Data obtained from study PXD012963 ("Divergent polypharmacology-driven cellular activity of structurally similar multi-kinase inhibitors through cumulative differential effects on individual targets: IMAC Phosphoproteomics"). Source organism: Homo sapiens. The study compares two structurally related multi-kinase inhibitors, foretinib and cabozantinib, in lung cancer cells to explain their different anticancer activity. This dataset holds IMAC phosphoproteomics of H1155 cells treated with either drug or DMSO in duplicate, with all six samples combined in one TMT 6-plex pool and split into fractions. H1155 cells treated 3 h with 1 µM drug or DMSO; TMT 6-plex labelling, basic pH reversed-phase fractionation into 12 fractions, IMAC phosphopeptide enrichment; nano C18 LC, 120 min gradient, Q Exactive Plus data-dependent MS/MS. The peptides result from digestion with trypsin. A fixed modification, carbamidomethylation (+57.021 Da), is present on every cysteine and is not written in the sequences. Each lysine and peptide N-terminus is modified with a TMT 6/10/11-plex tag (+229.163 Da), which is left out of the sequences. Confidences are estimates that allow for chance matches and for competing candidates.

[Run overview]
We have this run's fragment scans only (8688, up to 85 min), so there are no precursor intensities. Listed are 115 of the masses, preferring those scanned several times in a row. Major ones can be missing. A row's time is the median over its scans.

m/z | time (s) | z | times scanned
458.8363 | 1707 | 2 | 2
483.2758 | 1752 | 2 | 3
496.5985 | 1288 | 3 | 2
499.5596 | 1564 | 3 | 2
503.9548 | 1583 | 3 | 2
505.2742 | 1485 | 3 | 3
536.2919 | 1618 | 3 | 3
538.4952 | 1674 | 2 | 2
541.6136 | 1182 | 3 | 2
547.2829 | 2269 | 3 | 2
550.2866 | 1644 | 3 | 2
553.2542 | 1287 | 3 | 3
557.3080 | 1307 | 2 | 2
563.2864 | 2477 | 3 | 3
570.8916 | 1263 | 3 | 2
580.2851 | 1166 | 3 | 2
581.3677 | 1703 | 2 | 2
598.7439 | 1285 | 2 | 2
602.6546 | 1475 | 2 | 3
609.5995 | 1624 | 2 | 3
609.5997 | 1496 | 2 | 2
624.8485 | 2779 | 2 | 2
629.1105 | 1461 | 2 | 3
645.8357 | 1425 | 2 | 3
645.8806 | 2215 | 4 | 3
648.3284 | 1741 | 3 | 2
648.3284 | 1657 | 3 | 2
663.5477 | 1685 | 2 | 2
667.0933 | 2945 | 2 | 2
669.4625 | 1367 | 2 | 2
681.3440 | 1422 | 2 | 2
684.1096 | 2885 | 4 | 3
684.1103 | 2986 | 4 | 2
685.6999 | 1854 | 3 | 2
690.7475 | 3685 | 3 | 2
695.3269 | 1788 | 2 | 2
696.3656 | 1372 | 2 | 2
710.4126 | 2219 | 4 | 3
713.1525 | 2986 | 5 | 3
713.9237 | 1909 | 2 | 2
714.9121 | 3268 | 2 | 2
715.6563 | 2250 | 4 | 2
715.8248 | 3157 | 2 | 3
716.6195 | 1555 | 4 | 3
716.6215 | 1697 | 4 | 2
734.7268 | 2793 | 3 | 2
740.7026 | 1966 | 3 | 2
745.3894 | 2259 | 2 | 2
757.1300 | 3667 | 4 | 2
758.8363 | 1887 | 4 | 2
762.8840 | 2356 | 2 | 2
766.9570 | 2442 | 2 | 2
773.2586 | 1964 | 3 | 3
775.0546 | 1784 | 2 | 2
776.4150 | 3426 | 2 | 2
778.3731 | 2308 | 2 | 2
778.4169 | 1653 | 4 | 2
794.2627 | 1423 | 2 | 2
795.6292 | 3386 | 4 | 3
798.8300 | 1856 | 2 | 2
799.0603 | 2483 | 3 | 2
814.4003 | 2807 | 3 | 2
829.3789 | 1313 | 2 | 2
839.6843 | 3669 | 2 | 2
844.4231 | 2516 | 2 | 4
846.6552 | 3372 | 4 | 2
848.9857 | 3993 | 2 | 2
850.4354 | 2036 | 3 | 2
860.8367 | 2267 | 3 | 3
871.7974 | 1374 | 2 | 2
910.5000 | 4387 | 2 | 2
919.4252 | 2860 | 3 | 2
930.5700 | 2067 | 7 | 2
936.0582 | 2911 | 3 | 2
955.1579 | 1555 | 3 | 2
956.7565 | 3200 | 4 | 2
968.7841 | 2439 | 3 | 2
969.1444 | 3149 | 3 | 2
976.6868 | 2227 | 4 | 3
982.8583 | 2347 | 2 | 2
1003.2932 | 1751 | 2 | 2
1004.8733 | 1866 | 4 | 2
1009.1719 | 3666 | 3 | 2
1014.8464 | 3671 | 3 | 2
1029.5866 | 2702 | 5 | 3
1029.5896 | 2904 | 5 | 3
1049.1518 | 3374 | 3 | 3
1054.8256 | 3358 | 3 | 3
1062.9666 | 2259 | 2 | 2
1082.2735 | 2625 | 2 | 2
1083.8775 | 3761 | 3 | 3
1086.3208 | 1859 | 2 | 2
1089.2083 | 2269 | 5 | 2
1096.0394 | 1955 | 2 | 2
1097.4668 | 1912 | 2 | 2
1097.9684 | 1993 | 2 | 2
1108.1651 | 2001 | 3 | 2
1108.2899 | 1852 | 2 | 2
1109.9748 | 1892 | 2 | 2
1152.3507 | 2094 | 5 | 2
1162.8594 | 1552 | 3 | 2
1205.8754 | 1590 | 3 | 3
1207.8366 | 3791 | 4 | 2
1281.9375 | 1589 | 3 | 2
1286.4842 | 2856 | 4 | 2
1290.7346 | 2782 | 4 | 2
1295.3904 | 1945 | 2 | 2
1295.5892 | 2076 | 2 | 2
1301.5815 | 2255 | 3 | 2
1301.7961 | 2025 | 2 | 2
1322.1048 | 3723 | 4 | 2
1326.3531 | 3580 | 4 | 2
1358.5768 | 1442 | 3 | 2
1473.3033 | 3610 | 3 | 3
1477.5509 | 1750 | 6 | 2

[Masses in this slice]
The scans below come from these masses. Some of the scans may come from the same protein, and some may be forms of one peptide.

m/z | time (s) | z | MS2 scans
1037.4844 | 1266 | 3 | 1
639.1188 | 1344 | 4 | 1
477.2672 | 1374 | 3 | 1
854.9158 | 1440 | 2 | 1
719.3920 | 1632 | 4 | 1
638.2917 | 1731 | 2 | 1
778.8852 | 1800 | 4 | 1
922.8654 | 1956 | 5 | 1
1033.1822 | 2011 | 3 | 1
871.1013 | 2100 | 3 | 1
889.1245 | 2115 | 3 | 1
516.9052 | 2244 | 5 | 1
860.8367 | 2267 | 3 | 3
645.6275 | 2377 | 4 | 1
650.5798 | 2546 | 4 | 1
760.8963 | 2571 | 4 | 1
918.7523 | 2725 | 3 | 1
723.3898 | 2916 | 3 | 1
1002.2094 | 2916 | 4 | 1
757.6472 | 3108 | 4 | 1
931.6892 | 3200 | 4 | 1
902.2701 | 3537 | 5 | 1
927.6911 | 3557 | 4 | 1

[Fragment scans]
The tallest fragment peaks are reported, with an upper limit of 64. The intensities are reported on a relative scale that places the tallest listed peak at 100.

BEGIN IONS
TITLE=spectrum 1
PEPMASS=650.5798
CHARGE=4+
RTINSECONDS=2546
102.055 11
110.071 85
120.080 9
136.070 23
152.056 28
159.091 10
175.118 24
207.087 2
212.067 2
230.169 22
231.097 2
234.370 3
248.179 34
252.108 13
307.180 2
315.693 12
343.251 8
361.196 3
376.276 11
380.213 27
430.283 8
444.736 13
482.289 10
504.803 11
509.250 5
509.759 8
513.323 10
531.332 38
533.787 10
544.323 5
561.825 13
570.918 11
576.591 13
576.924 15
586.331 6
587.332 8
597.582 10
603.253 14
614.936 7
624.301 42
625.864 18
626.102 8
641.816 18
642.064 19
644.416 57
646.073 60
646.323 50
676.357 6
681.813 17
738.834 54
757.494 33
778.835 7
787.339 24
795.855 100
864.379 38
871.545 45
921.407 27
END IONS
Matches:
1. LSTLLNHNNDTEEEERLWR picked at isotope +1 - very high, 99%
From: Nipped-B-like protein (NIPBL, Q6KC79)
Ions assigned: y1 (175.118); y2 (361.196); y4^2 (315.693); y5^2 (380.213); y6^2 (444.736); y7^2 (509.250); y9^2 (624.301); y10^2 (681.813); y11^2 (738.834); y12^2 (795.855); y13^2 (864.379); y13^3 (576.591); y14^2 (921.407); b1 (343.251); b2 (430.283); b3 (531.332); b4 (644.416); b5 (757.494); b6 (871.545); b7^2 (504.803); b8^2 (561.825); b10^2 (676.357); y4-NH3^2 (307.180); y12-NH3^2 (787.339); b3-H2O (513.323); precursor-NH3^4 (646.073); int(TE) (231.097); int(NH) (252.108); imm. E (102.055); imm. H (110.071); imm. W (159.091); cleaved tag (230.169); y13^3 iso1 (576.924); precursor-NH3^4 iso1 (646.323)

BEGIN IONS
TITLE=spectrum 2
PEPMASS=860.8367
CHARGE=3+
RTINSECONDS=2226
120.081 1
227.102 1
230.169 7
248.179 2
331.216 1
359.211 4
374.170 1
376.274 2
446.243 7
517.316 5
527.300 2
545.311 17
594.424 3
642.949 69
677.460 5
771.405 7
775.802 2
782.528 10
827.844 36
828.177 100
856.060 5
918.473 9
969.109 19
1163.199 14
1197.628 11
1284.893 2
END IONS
Matches:
1. ESVPEFPLS(ph)PPKKK picked at isotope +1 - very high, 99%
From: Stathmin (STMN1, P16949)
Ions assigned: y1 (376.274); y4^2 (594.424); y5 (1284.893); y5^2 (642.949); b1 (359.211); b2 (446.243); b3 (545.311); b5 (771.405); b6 (918.473); y6-H3PO4^2 (677.460); y8-H3PO4^2 (782.528); y9-H3PO4^2 (856.060); y11-H3PO4^2 (969.109); b3-H2O (527.300); b9-H3PO4 (1197.628); a1 (331.216); a3 (517.316); precursor-H3PO4^3 (827.844); int(PE) (227.102); int(PEF) (374.170); imm. F (120.081); cleaved tag (230.169); precursor-H3PO4^3 iso1 (828.177)

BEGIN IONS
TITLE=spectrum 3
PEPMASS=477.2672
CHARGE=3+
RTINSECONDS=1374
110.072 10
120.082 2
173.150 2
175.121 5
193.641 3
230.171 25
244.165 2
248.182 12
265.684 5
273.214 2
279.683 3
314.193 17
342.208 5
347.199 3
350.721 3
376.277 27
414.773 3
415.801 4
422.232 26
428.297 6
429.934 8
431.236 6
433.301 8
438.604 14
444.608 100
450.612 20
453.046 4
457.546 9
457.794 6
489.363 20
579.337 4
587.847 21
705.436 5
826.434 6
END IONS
Matches:
1. RTAS(ph)TDLK - very high, 98%
From: Rab11 family-interacting protein 1 (RAB11FIP1, Q6WKZ4)
Ions assigned: y1 (376.277); y2 (489.363); y4 (705.436); b1^2 (193.641); b2^2 (244.165); b3^2 (279.683); b4-H3PO4^2 (314.193); b6-H3PO4^2 (422.232); precursor-H3PO4^3 (444.608); cleaved tag (230.171)

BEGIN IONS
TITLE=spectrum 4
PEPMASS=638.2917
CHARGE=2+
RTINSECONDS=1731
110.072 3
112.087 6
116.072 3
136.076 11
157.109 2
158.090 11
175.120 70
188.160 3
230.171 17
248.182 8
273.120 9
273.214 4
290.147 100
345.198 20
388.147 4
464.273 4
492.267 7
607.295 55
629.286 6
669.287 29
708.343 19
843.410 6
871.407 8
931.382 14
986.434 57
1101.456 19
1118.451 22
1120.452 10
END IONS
Matches:
1. DFDTYDDR - very high, 99%
From: Eukaryotic translation initiation factor 4H (EIF4H, Q15056)
Ions assigned: y1 (175.120); y2 (290.147); y5 (669.287); y7 (931.382); b1 (345.198); b2 (492.267); b3 (607.295); b4 (708.343); b5 (871.407); b6 (986.434); b7 (1101.456); y1-H2O (157.109); y2-NH3 (273.120); y3-NH3 (388.147); a2 (464.273); a5 (843.410); precursor-H2O^2 (629.286); imm. R-NH3 (112.087); imm. Y (136.076); cleaved tag (230.171)

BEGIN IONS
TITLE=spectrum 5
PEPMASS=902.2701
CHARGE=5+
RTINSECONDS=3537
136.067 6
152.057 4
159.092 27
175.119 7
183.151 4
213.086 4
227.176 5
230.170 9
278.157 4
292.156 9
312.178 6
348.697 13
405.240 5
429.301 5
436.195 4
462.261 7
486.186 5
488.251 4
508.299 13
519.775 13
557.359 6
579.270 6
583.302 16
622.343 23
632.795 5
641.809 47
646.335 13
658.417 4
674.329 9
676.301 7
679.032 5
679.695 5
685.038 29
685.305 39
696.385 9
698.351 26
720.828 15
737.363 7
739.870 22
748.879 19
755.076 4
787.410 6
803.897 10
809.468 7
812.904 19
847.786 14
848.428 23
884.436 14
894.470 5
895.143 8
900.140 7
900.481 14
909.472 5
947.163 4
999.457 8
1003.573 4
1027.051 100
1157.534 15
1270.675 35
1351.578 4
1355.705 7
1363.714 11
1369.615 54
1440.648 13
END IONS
Matches:
1. ESHLLNDEDLTQAKPIYGGWLLLAPDGTDFDNPVHR picked at isotope +2 - very high, 99%
From: Myosin phosphatase Rho-interacting protein (MPRIP, Q6WCQ1)
Ions assigned: y1 (175.119); y2 (312.178); y4 (508.299); y5 (622.343); y6 (737.363); y7 (884.436); y8 (999.457); y10 (1157.534); y10^2 (579.270); y12 (1369.615); y12^2 (685.305); y13 (1440.648); y13^2 (720.828); b3 (583.302); b3^2 (292.156); b4 (696.385); b4^2 (348.697); b5 (809.468); b5^2 (405.240); b6^2 (462.261); b7^2 (519.775); b9^2 (641.809); b10^2 (698.351); b11^2 (748.879); b12^2 (812.904); b13^2 (848.428); b14^2 (1027.051); b14^3 (685.038); b16^3 (755.076); b19^2 (1270.675); b20^2 (1363.714); b20^3 (909.472); y12-H2O^2 (676.301); b11-H2O^2 (739.870); b12-H2O^2 (803.897); int(PD) (213.086); int(LL) (227.176); int(AK) (429.301); int(PDGTD) (486.186); int(PIYGG) (488.251); int(QAK) (557.359); int(PIYGGW) (674.329); imm. W (159.092); cleaved tag (230.170)

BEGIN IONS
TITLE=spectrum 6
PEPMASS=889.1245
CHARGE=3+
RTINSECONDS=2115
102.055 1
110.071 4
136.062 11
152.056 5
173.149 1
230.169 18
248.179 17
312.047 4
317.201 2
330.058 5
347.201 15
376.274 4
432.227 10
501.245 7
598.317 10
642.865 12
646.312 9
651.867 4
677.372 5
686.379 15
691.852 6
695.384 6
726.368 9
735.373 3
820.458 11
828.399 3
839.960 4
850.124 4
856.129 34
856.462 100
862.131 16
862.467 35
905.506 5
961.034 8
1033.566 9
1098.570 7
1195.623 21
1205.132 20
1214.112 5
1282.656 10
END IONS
Matches:
1. SDS(ph)QQAVKSPPLLESPDATR picked at isotope +1 - very high, 99%
From: Sorting nexin-17 (SNX17, Q15036)
Ions assigned: y3 (347.201); y6 (646.312); y10 (1098.570); y11 (1195.623); y11^2 (598.317); y12 (1282.656); y13^2 (820.458); y15^2 (905.506); y17^2 (1033.566); b1 (317.201); b2 (432.227); b8^2 (691.852); b9^2 (735.373); b3-H3PO4 (501.245); b6-H3PO4 (828.399); b8-H3PO4^2 (642.865); b9-H3PO4^2 (686.379); b9-H2O^2 (726.368); b14-H3PO4^2 (961.034); precursor-H3PO4^3 (856.129); imm. E (102.055); cleaved tag (230.169); precursor-H3PO4^3 iso1 (856.462)

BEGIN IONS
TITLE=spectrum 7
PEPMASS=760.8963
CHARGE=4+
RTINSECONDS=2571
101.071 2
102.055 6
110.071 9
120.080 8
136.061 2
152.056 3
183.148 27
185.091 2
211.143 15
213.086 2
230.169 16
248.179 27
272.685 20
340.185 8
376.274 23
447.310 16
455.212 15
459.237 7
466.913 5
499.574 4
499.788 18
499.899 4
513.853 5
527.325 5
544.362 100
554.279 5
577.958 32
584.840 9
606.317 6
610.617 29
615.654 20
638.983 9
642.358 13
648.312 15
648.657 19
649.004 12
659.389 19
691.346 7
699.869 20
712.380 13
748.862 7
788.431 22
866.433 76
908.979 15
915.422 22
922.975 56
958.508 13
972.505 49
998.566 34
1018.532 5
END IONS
Matches:
1. SRGPKS(ph)DDDGFEIVPIEDPAK picked at isotope +1 - low, 55%
2. S(ph)RGPKSDDDGFEIVPIEDPAK picked at isotope +1 - low, 45%
The peaks do not settle the modification site.
From: pre-rRNA 2'-O-ribose RNA methyltransferase FTSJ3 (FTSJ3, Q8IY81)
Ions assigned for the leading candidate: y1 (376.274); y2 (447.310); y3 (544.362); y3^2 (272.685); y4 (659.389); y5 (788.431); y7 (998.566); y7^2 (499.788); b8^2 (691.346); b9^2 (748.862); b9^3 (499.574); b12^2 (915.422); b12^3 (610.617); b13^3 (648.312); y4-NH3 (642.358); b6-H3PO4^2 (527.325); b7-H3PO4^2 (584.840); b9-H3PO4^2 (699.869); b12-H3PO4^2 (866.433); b13-H3PO4^2 (922.975); b14-H3PO4^2 (972.505); int(PI-CO) (183.148); int(DP-CO) (185.091); int(PI) (211.143); int(DP) (213.086); int(PIE) (340.185); int(PIED) (455.212); imm. E (102.055); imm. F (120.080); cleaved tag (230.169)

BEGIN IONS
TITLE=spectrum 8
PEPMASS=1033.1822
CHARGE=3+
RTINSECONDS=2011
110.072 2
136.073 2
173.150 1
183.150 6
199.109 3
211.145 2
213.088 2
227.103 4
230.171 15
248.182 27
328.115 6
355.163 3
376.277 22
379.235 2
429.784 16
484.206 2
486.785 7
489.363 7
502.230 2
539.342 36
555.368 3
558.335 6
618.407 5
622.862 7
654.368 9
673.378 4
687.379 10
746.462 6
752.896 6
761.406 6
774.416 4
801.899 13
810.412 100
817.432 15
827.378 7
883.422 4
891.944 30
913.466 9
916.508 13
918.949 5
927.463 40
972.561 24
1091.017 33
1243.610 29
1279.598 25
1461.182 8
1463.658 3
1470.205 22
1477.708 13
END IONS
Matches:
1. KRDQEEEMDYAPDDVYDYK picked at isotope +1 - very high, 99%
From: RNA polymerase II-associated factor 1 homolog (PAF1, Q8N7H5)
Ions assigned: y1 (376.277); y2 (539.342); y3 (654.368); y4 (817.432); y5 (916.508); y8 (1243.610); y10 (1477.708); b3^2 (429.784); b5^2 (558.335); b6^2 (622.862); b7^2 (687.379); b8^2 (752.896); b9^2 (810.412); b10^2 (891.944); b11^2 (927.463); b14^2 (1091.017); b17^2 (1279.598); b9-NH3^2 (801.899); b11-NH3^2 (918.949); int(PD) (213.088); int(PDD) (328.115); cleaved tag (230.171)

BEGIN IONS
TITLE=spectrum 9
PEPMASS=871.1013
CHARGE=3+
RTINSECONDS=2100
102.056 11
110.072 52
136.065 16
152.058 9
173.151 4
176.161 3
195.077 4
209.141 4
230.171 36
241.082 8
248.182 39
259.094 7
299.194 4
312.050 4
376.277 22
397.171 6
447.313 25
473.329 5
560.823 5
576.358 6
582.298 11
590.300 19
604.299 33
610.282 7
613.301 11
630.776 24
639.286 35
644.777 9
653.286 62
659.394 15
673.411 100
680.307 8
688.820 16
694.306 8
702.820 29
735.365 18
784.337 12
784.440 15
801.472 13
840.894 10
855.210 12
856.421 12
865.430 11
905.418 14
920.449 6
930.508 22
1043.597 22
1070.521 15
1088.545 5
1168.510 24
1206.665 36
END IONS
Matches:
1. S(ph)NVCINGNHVYLEQPEAK picked at isotope +1 - very high, 99%
From: Rab11 family-interacting protein 1 (RAB11FIP1, Q6WKZ4)
Ions assigned: y1 (376.277); y2 (447.313); y3 (576.358); y4 (673.411); y5 (801.472); y6 (930.508); y7 (1043.597); y8 (1206.665); b1 (397.171); b3 (610.282); b8 (1168.510); b9^2 (653.286); b10^2 (702.820); b12^2 (840.894); b13^2 (905.418); y5-NH3 (784.440); b8-H3PO4 (1070.521); b9-H3PO4^2 (604.299); b9-NH3^2 (644.777); b10-NH3^2 (694.306); b11-H3PO4^2 (735.365); b13-H3PO4^2 (856.421); b14-H3PO4^2 (920.449); imm. E (102.056); imm. H (110.072); cleaved tag (230.171)

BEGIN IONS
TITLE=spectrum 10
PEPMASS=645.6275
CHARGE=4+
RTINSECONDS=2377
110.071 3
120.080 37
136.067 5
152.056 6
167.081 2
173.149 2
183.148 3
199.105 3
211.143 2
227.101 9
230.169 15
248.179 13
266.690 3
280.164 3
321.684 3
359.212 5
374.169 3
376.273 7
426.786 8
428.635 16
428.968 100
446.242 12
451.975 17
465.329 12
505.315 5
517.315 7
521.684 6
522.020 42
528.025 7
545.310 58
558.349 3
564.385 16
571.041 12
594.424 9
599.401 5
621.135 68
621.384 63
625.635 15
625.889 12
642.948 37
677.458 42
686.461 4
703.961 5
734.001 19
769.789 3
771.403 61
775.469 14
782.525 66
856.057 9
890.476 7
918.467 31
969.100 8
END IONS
Matches:
1. ESVPEFPLS(ph)PPKKK - very high, 99%
From: Stathmin (STMN1, P16949)
Ions assigned: y1 (376.273); y4^2 (594.424); y5^2 (642.948); y5^3 (428.968); b1 (359.212); b2 (446.242); b3 (545.310); b5 (771.403); b6 (918.467); y6-H3PO4^2 (677.458); y7-H3PO4^2 (734.001); y8-H3PO4^2 (782.525); y9-H3PO4^2 (856.057); y11-H3PO4^2 (969.100); a3 (517.315); a6 (890.476); precursor-H3PO4^4 (621.135); int(PL-CO) (183.148); int(PE-CO) (199.105); int(PL) (211.143); int(PE) (227.101); int(PEF) (374.169); imm. F (120.080); cleaved tag (230.169); precursor-H3PO4^4 iso1 (621.384)

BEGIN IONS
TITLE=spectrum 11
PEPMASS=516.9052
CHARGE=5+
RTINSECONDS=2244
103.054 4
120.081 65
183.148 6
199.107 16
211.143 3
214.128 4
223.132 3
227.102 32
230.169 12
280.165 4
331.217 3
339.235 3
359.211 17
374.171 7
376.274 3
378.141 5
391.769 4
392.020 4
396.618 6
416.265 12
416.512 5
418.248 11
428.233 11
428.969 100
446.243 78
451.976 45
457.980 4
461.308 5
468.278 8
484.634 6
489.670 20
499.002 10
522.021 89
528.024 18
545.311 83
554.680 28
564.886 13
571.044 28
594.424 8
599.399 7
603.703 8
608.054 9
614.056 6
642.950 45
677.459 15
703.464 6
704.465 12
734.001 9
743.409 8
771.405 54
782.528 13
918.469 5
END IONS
Matches:
1. ESVPEFPLS(ph)PPKKK picked at isotope +1 - very high, 99%
From: Stathmin (STMN1, P16949)
Ions assigned: y1 (376.274); y4^2 (594.424); y4^3 (396.618); y5^2 (642.950); y5^3 (428.969); y6^3 (484.634); y8^3 (554.680); y9^3 (603.703); b1 (359.211); b2 (446.243); b3 (545.311); b5 (771.405); b6 (918.469); y6-H3PO4^2 (677.459); y7-H3PO4^2 (734.001); y8-H3PO4^2 (782.528); b2-H2O (428.233); a1 (331.217); a2 (418.248); a5 (743.409); int(PL-CO) (183.148); int(PE-CO) (199.107); int(PL) (211.143); int(PE) (227.102); int(PEF) (374.171); int(PLS(ph)) (378.141); imm. F (120.081); cleaved tag (230.169)

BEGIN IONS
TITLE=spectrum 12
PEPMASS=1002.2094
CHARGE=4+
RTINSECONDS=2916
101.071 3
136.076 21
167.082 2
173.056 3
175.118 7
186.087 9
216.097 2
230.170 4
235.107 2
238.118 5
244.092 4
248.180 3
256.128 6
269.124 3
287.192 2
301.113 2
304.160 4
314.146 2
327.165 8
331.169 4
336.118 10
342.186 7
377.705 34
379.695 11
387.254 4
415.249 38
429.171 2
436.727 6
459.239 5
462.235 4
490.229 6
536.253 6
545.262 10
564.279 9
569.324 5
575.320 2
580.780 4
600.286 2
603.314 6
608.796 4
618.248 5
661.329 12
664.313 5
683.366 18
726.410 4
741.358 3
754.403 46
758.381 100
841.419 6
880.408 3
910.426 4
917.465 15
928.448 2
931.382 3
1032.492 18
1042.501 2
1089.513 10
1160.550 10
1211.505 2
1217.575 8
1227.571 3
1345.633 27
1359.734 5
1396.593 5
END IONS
Matches: no reliable match

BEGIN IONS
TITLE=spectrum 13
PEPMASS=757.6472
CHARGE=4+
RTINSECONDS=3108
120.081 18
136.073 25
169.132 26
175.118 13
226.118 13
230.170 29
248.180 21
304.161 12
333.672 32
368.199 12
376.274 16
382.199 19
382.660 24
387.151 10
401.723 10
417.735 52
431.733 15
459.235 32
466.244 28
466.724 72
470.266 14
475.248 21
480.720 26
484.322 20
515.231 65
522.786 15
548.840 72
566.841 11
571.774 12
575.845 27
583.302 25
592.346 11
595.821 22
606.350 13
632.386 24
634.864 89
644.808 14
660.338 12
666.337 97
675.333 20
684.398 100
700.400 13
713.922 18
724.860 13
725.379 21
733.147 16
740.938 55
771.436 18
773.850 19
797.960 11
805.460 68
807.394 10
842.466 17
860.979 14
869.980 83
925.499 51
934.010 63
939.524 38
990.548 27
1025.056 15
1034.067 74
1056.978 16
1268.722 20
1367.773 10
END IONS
Matches:
1. ESHT(ph)PVSIQEEIVGDFKSEK picked at isotope +1 - high, 85%
2. ES(ph)HTPVSIQEEIVGDFKSEK picked at isotope +1 - very low, 10%
The peaks do not settle the modification site.
From: Nucleosome-remodeling factor subunit BPTF (BPTF, Q12830)
Ions assigned for the leading candidate: y1 (376.274); y3 (592.346); y5^2 (548.840); y6^2 (606.350); y7 (1268.722); y7^2 (634.864); y8^2 (684.398); y9^2 (740.938); y10^2 (805.460); y11^2 (869.980); y12^2 (934.010); y13^2 (990.548); y14^2 (1034.067); b3 (583.302); b4^2 (382.660); b6^2 (480.720); b9^2 (644.808); b11^2 (773.850); y11-H2O^2 (860.979); y12-NH3^2 (925.499); y14-H2O^2 (1025.056); b4-H3PO4 (666.337); b4-H3PO4^2 (333.672); b5-H3PO4^2 (382.199); b6-H3PO4^2 (431.733); b7-H3PO4^2 (475.248); b7-H2O^2 (515.231); b8-H2O^2 (571.774); b9-H3PO4^2 (595.821); b10-H3PO4^2 (660.338); b11-H3PO4^2 (724.860); int(QEE) (387.151); imm. F (120.081); cleaved tag (230.170)

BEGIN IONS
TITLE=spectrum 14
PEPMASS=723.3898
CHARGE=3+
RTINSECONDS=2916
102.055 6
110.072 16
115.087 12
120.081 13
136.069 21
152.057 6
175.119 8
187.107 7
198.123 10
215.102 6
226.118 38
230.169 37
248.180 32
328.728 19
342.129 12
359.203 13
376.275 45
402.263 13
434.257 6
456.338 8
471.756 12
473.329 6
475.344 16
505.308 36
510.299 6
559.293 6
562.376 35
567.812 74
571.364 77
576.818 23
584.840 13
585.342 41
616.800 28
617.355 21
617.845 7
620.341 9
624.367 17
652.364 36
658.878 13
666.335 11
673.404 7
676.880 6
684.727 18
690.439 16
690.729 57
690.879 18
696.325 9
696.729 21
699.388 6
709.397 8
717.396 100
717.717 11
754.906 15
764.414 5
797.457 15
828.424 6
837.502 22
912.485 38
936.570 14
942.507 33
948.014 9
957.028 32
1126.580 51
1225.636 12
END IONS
Matches:
1. KS(ph)FSEDVFQSVK - very high, 98%
From: A-kinase anchor protein 11 (AKAP11, Q9UKA4)
Ions assigned: y1 (376.275); y2 (475.344); y3 (562.376); y4 (690.439); y5 (837.502); y6 (936.570); b5^2 (559.293); b6^2 (616.800); b7^2 (666.335); y4-NH3 (673.404); b2-H3PO4^2 (328.728); b3-H3PO4^2 (402.263); b5-H3PO4^2 (510.299); b6-H3PO4^2 (567.812); b8-H3PO4^2 (690.879); b9-H3PO4^2 (754.906); precursor-H3PO4^3 (690.729); precursor-NH3^3 (717.717); int(SV) (187.107); int(DV) (215.102); imm. E (102.055); imm. F (120.081); cleaved tag (230.169)

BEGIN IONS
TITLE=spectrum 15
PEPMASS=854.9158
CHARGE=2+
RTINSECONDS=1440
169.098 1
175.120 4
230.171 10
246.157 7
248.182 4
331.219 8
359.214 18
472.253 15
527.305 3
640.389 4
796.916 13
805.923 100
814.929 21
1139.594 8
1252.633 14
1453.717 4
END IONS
Matches:
1. EPAITSQNS(ph)PEAR - moderate, 80%
2. EPAITS(ph)QNSPEAR - very low, 10%
3. EPAIT(ph)SQNSPEAR - very low, 5%
The peaks do not settle the modification site.
From: Transcription elongation factor A protein 1 (TCEA1, P23193)
Ions assigned for the leading candidate: y1 (175.120); y2 (246.157); y4 (472.253); b1 (359.214); b3 (527.305); b4 (640.389); y12-H3PO4 (1252.633); b9-H3PO4 (1139.594); a1 (331.219); precursor-H3PO4^2 (805.923); int(PA) (169.098); cleaved tag (230.171)

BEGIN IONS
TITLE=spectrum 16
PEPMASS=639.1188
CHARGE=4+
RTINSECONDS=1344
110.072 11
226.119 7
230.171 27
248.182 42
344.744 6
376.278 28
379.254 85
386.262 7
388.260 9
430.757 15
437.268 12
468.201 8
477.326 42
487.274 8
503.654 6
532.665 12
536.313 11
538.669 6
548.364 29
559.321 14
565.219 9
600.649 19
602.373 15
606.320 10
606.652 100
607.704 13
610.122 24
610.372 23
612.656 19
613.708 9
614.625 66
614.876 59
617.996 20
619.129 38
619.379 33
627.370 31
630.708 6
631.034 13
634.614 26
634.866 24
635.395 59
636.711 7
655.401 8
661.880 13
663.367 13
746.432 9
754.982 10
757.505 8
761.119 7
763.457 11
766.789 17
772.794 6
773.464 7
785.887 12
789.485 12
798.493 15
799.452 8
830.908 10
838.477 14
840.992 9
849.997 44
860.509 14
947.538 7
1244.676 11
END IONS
Matches:
1. TKS(ph)PKPAESPQSATK - very high, 98%
From: Zinc finger protein 318 (ZNF318, Q5VUA4)
Ions assigned: y1 (376.278); y2 (477.326); y3 (548.364); y4 (635.395); y5 (763.457); y6 (860.509); y6^2 (430.757); y7 (947.538); y10 (1244.676); y12^2 (849.997); b2^2 (344.744); b5^2 (655.401); b5^3 (437.268); b8^3 (536.313); y5-NH3 (746.432); y12-H2O^2 (840.992); b3-H3PO4 (757.505); b3-H3PO4^2 (379.254); b8-H3PO4^2 (754.982); b9-H3PO4^2 (798.493); b9-H2O^2 (838.477); precursor-H3PO4^4 (614.625); precursor-H2O^4 (634.614); precursor-NH3^4 (634.866); int(PQ) (226.119); cleaved tag (230.171); precursor-H3PO4^4 iso1 (614.876)

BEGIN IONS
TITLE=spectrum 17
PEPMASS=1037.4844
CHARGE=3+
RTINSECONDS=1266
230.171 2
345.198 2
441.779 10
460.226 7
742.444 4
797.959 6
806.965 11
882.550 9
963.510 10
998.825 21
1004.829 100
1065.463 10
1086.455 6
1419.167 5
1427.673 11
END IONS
Matches:
1. DDSHSAEDS(ph)EDEKEDHKNVR picked at isotope +1 - high, 85%
From: Nuclear ubiquitous casein and cyclin-dependent kinase substrate 1 (NUCKS1, Q9H1E3)
Ions assigned: y5 (882.550); y5^2 (441.779); y8^2 (742.444); y9^2 (806.965); b1 (345.198); b2 (460.226); b8 (1086.455); y9-H2O^2 (797.959); y12-H3PO4^2 (963.510); b15-H3PO4^2 (1065.463); b19-H3PO4^2 (1419.167); cleaved tag (230.171)

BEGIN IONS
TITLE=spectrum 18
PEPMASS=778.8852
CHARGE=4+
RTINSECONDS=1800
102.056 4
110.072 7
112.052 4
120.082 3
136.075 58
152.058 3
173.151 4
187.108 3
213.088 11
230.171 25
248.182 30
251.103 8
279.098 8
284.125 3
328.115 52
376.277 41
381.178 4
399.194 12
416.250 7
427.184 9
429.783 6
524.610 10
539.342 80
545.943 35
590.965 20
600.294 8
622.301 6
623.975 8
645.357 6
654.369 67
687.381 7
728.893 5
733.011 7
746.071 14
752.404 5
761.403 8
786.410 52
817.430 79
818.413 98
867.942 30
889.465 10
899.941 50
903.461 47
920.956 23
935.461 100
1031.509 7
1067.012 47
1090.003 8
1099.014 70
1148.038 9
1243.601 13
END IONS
Matches:
1. KRDQEEEM(ox)DYAPDDVYDYK - very high, 99%
From: RNA polymerase II-associated factor 1 homolog (PAF1, Q8N7H5)
Ions assigned: y1 (376.277); y2 (539.342); y3 (654.369); y4 (817.430); y8 (1243.601); y8^2 (622.301); b3^2 (429.783); b7^2 (687.381); b9^2 (818.413); b9^3 (545.943); b10^2 (899.941); b10^3 (600.294); b11^2 (935.461); b11^3 (623.975); b14^2 (1099.014); b14^3 (733.011); b14-H2O^2 (1090.003); int(PD) (213.088); int(DY-CO) (251.103); int(DY) (279.098); int(APD) (284.125); int(PDD) (328.115); int(PDDV) (427.184); imm. E (102.056); imm. Y (136.075); cleaved tag (230.171)

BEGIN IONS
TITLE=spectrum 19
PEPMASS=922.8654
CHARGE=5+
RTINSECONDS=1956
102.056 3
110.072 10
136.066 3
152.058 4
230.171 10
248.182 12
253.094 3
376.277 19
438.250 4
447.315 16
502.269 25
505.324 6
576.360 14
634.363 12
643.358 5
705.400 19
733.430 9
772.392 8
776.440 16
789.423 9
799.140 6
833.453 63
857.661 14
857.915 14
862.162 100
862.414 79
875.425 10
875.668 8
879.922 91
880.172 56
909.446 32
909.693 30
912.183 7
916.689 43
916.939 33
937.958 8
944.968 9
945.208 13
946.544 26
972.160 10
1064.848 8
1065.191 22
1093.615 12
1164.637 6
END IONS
Matches:
1. DRVHHEPQLSDKVHNDAQSFDYDHDAFLGAEEAK picked at isotope +2 - moderate, 75%
2. DRVHHEPQLSDKVHN(deam)DAQSFDYDHDAFLGAEEAK picked at isotope +1 - very low, 10%
The extra dalton could be deamidation or an isotope peak.
From: Calumenin (CALU, O43852)
Ions assigned for the leading candidate: y1 (376.277); y2 (447.315); y3 (576.360); y4 (705.400); y5 (776.440); y6 (833.453); y7 (946.544); y8 (1093.615); y9 (1164.637); b6^2 (502.269); b11^2 (772.392); b12^3 (634.363); b16^3 (789.423); b21^3 (972.160); b23^3 (1064.848); imm. E (102.056); imm. H (110.072); cleaved tag (230.171); b23^3 iso1 (1065.191)

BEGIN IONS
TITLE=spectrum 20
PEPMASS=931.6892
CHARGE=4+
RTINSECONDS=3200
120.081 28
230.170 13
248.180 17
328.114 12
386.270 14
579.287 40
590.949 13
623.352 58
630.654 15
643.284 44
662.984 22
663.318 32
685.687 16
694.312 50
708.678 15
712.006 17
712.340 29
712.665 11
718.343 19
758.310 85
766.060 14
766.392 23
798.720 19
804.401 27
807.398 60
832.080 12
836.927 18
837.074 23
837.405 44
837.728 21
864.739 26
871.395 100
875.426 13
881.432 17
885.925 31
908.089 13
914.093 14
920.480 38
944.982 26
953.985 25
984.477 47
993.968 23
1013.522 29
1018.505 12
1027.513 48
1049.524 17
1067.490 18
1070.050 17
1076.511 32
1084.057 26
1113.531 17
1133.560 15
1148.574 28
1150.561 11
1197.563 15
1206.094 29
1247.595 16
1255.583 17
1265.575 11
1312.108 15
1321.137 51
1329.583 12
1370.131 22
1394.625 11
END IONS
Matches:
1. RPSQGPPARS(ph)PSQDFSFIEDTEILDSAM(ox)YR picked at isotope +1 - moderate, 75%
2. RPS(ph)QGPPARSPSQDFSFIEDTEILDSAM(ox)YR picked at isotope +1 - very low, 15%
The peaks do not settle the modification site.
From: 182 kDa tankyrase-1-binding protein (TNKS1BP1, Q9C0C2)
Ions assigned for the leading candidate: y5 (643.284); y6 (758.310); y7 (871.395); y8 (984.477); y9 (1113.531); y11 (1329.583); b1 (386.270); b14^2 (885.925); b14^3 (590.949); b17^2 (1076.511); b19^2 (1197.563); b19^3 (798.720); b22^2 (1370.131); y5-CH4SO (579.287); y6-CH4SO (694.312); y7-CH4SO (807.398); y8-CH4SO (920.480); y9-CH4SO (1049.524); b10-H3PO4^2 (623.352); b16-H3PO4^2 (953.985); b16-H2O^2 (993.968); b17-H3PO4^2 (1027.513); b18-H3PO4^2 (1084.057); b19-H3PO4^2 (1148.574); b20-H3PO4^2 (1206.094); b22-H3PO4^2 (1321.137); imm. F (120.081); cleaved tag (230.170)

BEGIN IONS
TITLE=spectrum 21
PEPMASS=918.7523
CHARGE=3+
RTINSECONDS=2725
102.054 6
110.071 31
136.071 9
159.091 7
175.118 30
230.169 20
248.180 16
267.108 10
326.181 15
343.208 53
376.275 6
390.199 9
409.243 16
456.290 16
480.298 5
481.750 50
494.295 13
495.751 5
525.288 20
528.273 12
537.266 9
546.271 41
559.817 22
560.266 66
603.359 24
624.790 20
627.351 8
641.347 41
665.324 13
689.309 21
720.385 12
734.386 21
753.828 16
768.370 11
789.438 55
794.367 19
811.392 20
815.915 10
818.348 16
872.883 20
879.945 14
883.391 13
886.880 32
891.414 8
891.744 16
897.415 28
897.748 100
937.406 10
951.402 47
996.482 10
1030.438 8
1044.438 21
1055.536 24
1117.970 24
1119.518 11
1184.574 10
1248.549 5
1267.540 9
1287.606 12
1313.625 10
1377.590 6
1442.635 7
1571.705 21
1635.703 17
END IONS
Matches:
1. CFQEM(ox)LEEEEEHEWFIPAR - very high, 99%
From: Polyadenylate-binding protein-interacting protein 2 (PAIP2, Q9BPZ3)
Ions assigned: y1 (175.118); y3 (343.208); y4 (456.290); y5 (603.359); y6 (789.438); y8 (1055.536); y8^2 (528.273); y9 (1184.574); y10 (1313.625); y12 (1571.705); b1 (390.199); b2 (537.266); b3 (665.324); b4 (794.367); y3-NH3 (326.181); b11-CH4SO (1635.703); precursor-CH4SO^3 (897.415); imm. E (102.054); imm. H (110.071); imm. W (159.091); cleaved tag (230.169)

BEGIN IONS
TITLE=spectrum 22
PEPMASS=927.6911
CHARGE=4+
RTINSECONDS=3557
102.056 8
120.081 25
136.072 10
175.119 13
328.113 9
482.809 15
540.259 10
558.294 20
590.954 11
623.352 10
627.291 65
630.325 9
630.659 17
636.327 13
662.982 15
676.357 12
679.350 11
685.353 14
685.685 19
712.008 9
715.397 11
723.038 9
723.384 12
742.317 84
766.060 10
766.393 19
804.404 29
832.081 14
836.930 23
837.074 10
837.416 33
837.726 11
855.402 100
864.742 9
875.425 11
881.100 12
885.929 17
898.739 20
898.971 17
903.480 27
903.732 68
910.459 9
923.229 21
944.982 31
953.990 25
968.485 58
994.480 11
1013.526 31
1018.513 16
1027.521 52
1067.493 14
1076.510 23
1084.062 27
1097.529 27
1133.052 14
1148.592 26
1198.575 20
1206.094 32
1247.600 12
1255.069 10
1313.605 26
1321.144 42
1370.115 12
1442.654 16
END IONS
Matches:
1. RPSQGPPARS(ph)PSQDFSFIEDTEILDSAMYR picked at isotope +1 - moderate, 75%
2. RPS(ph)QGPPARSPSQDFSFIEDTEILDSAMYR picked at isotope +1 - very low, 20%
The peaks do not settle the modification site.
From: 182 kDa tankyrase-1-binding protein (TNKS1BP1, Q9C0C2)
Ions assigned for the leading candidate: y1 (175.119); y4 (540.259); y5 (627.291); y6 (742.317); y7 (855.402); y8 (968.485); y9 (1097.529); y10 (1198.575); y11 (1313.605); y12 (1442.654); b14^2 (885.929); b14^3 (590.954); b17^2 (1076.510); b18^2 (1133.052); b10-H3PO4^2 (623.352); b12-H3PO4^2 (715.397); b16-H3PO4^2 (953.990); b17-H3PO4^2 (1027.521); b18-H3PO4^2 (1084.062); b19-H3PO4^2 (1148.592); b20-H3PO4^2 (1206.094); b22-H3PO4^2 (1321.144); imm. E (102.056); imm. F (120.081)

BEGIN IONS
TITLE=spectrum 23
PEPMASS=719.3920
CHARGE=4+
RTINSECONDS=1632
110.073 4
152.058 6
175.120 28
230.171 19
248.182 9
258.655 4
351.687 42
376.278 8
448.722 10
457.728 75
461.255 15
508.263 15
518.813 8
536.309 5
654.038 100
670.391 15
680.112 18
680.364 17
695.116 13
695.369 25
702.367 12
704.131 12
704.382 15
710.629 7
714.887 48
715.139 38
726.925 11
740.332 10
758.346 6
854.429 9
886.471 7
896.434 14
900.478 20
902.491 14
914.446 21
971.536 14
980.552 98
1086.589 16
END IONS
Matches:
1. YDLSGRPLNIKEDPDGENARR picked at isotope +1 - high, 90%
From: Myelin expression factor 2 (MYEF2, Q9P2K5)
Ions assigned: y1 (175.120); y4^2 (258.655); y6 (702.367); y6^2 (351.687); y8 (914.446); y8^2 (457.728); b2 (508.263); b6^2 (461.255); b13^2 (980.552); b13^3 (654.038); b15^2 (1086.589); b20^3 (900.478); y8-H2O (896.434); y8-H2O^2 (448.722); precursor-NH3^4 (714.887); cleaved tag (230.171); precursor-NH3^4 iso1 (715.139)

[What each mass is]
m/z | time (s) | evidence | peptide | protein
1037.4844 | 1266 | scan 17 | DDSHSAEDS(ph)EDEKEDHKNVR picked at isotope +1 | NUCKS1
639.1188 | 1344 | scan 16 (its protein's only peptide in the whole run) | TKS(ph)PKPAESPQSATK | ZNF318 (rests on one peptide)
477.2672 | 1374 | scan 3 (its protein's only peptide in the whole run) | RTAS(ph)TDLK | RAB11FIP1 (rests on one peptide)
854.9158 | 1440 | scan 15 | EPAITSQNS(ph)PEAR (site uncertain) | TCEA1
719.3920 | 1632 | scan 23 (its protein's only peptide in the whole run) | YDLSGRPLNIKEDPDGENARR picked at isotope +1 | MYEF2 (rests on one peptide)
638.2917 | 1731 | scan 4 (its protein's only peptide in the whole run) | DFDTYDDR | EIF4H (rests on one peptide)
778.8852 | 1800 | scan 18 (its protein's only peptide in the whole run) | KRDQEEEM(ox)DYAPDDVYDYK | PAF1 (rests on one peptide)
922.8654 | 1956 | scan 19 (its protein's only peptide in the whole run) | DRVHHEPQLSDKVHNDAQSFDYDHDAFLGAEEAK picked at isotope +2 (uncertain) | CALU (rests on one peptide)
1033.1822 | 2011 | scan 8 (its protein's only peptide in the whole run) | KRDQEEEMDYAPDDVYDYK picked at isotope +1 | PAF1 (rests on one peptide)
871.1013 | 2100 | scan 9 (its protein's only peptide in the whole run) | S(ph)NVCINGNHVYLEQPEAK picked at isotope +1 | RAB11FIP1 (rests on one peptide)
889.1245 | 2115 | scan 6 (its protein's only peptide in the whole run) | SDS(ph)QQAVKSPPLLESPDATR picked at isotope +1 | SNX17 (rests on one peptide)
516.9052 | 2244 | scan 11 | ESVPEFPLS(ph)PPKKK picked at isotope +1 | STMN1
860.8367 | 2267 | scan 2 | ESVPEFPLS(ph)PPKKK picked at isotope +1 | STMN1
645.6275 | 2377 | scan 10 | ESVPEFPLS(ph)PPKKK | STMN1
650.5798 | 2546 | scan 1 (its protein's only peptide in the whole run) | LSTLLNHNNDTEEEERLWR picked at isotope +1 | NIPBL (rests on one peptide)
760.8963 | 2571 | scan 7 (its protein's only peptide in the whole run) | SRGPKS(ph)DDDGFEIVPIEDPAK picked at isotope +1 (site uncertain) | FTSJ3 (rests on one peptide)
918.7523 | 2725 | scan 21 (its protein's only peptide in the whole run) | CFQEM(ox)LEEEEEHEWFIPAR | PAIP2 (rests on one peptide)
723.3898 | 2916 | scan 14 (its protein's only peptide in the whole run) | KS(ph)FSEDVFQSVK | AKAP11 (rests on one peptide)
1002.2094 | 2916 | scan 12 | not assigned | -
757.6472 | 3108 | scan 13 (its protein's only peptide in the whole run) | ESHT(ph)PVSIQEEIVGDFKSEK picked at isotope +1 (site uncertain) | BPTF (rests on one peptide)
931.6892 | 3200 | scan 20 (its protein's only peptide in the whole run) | RPSQGPPARS(ph)PSQDFSFIEDTEILDSAM(ox)YR picked at isotope +1 (site uncertain) | TNKS1BP1 (rests on one peptide)
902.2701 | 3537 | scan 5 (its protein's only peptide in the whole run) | ESHLLNDEDLTQAKPIYGGWLLLAPDGTDFDNPVHR picked at isotope +2 | MPRIP (rests on one peptide)
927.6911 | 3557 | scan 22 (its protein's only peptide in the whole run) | RPSQGPPARS(ph)PSQDFSFIEDTEILDSAMYR picked at isotope +1 (site uncertain) | TNKS1BP1 (rests on one peptide)

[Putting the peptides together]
- Scans 3 and 9: 2 peptides of Rab11 family-interacting protein 1 (RAB11FIP1, Q6WKZ4). These scans cover residues 277-284 and 315-332 of its 1283 residues.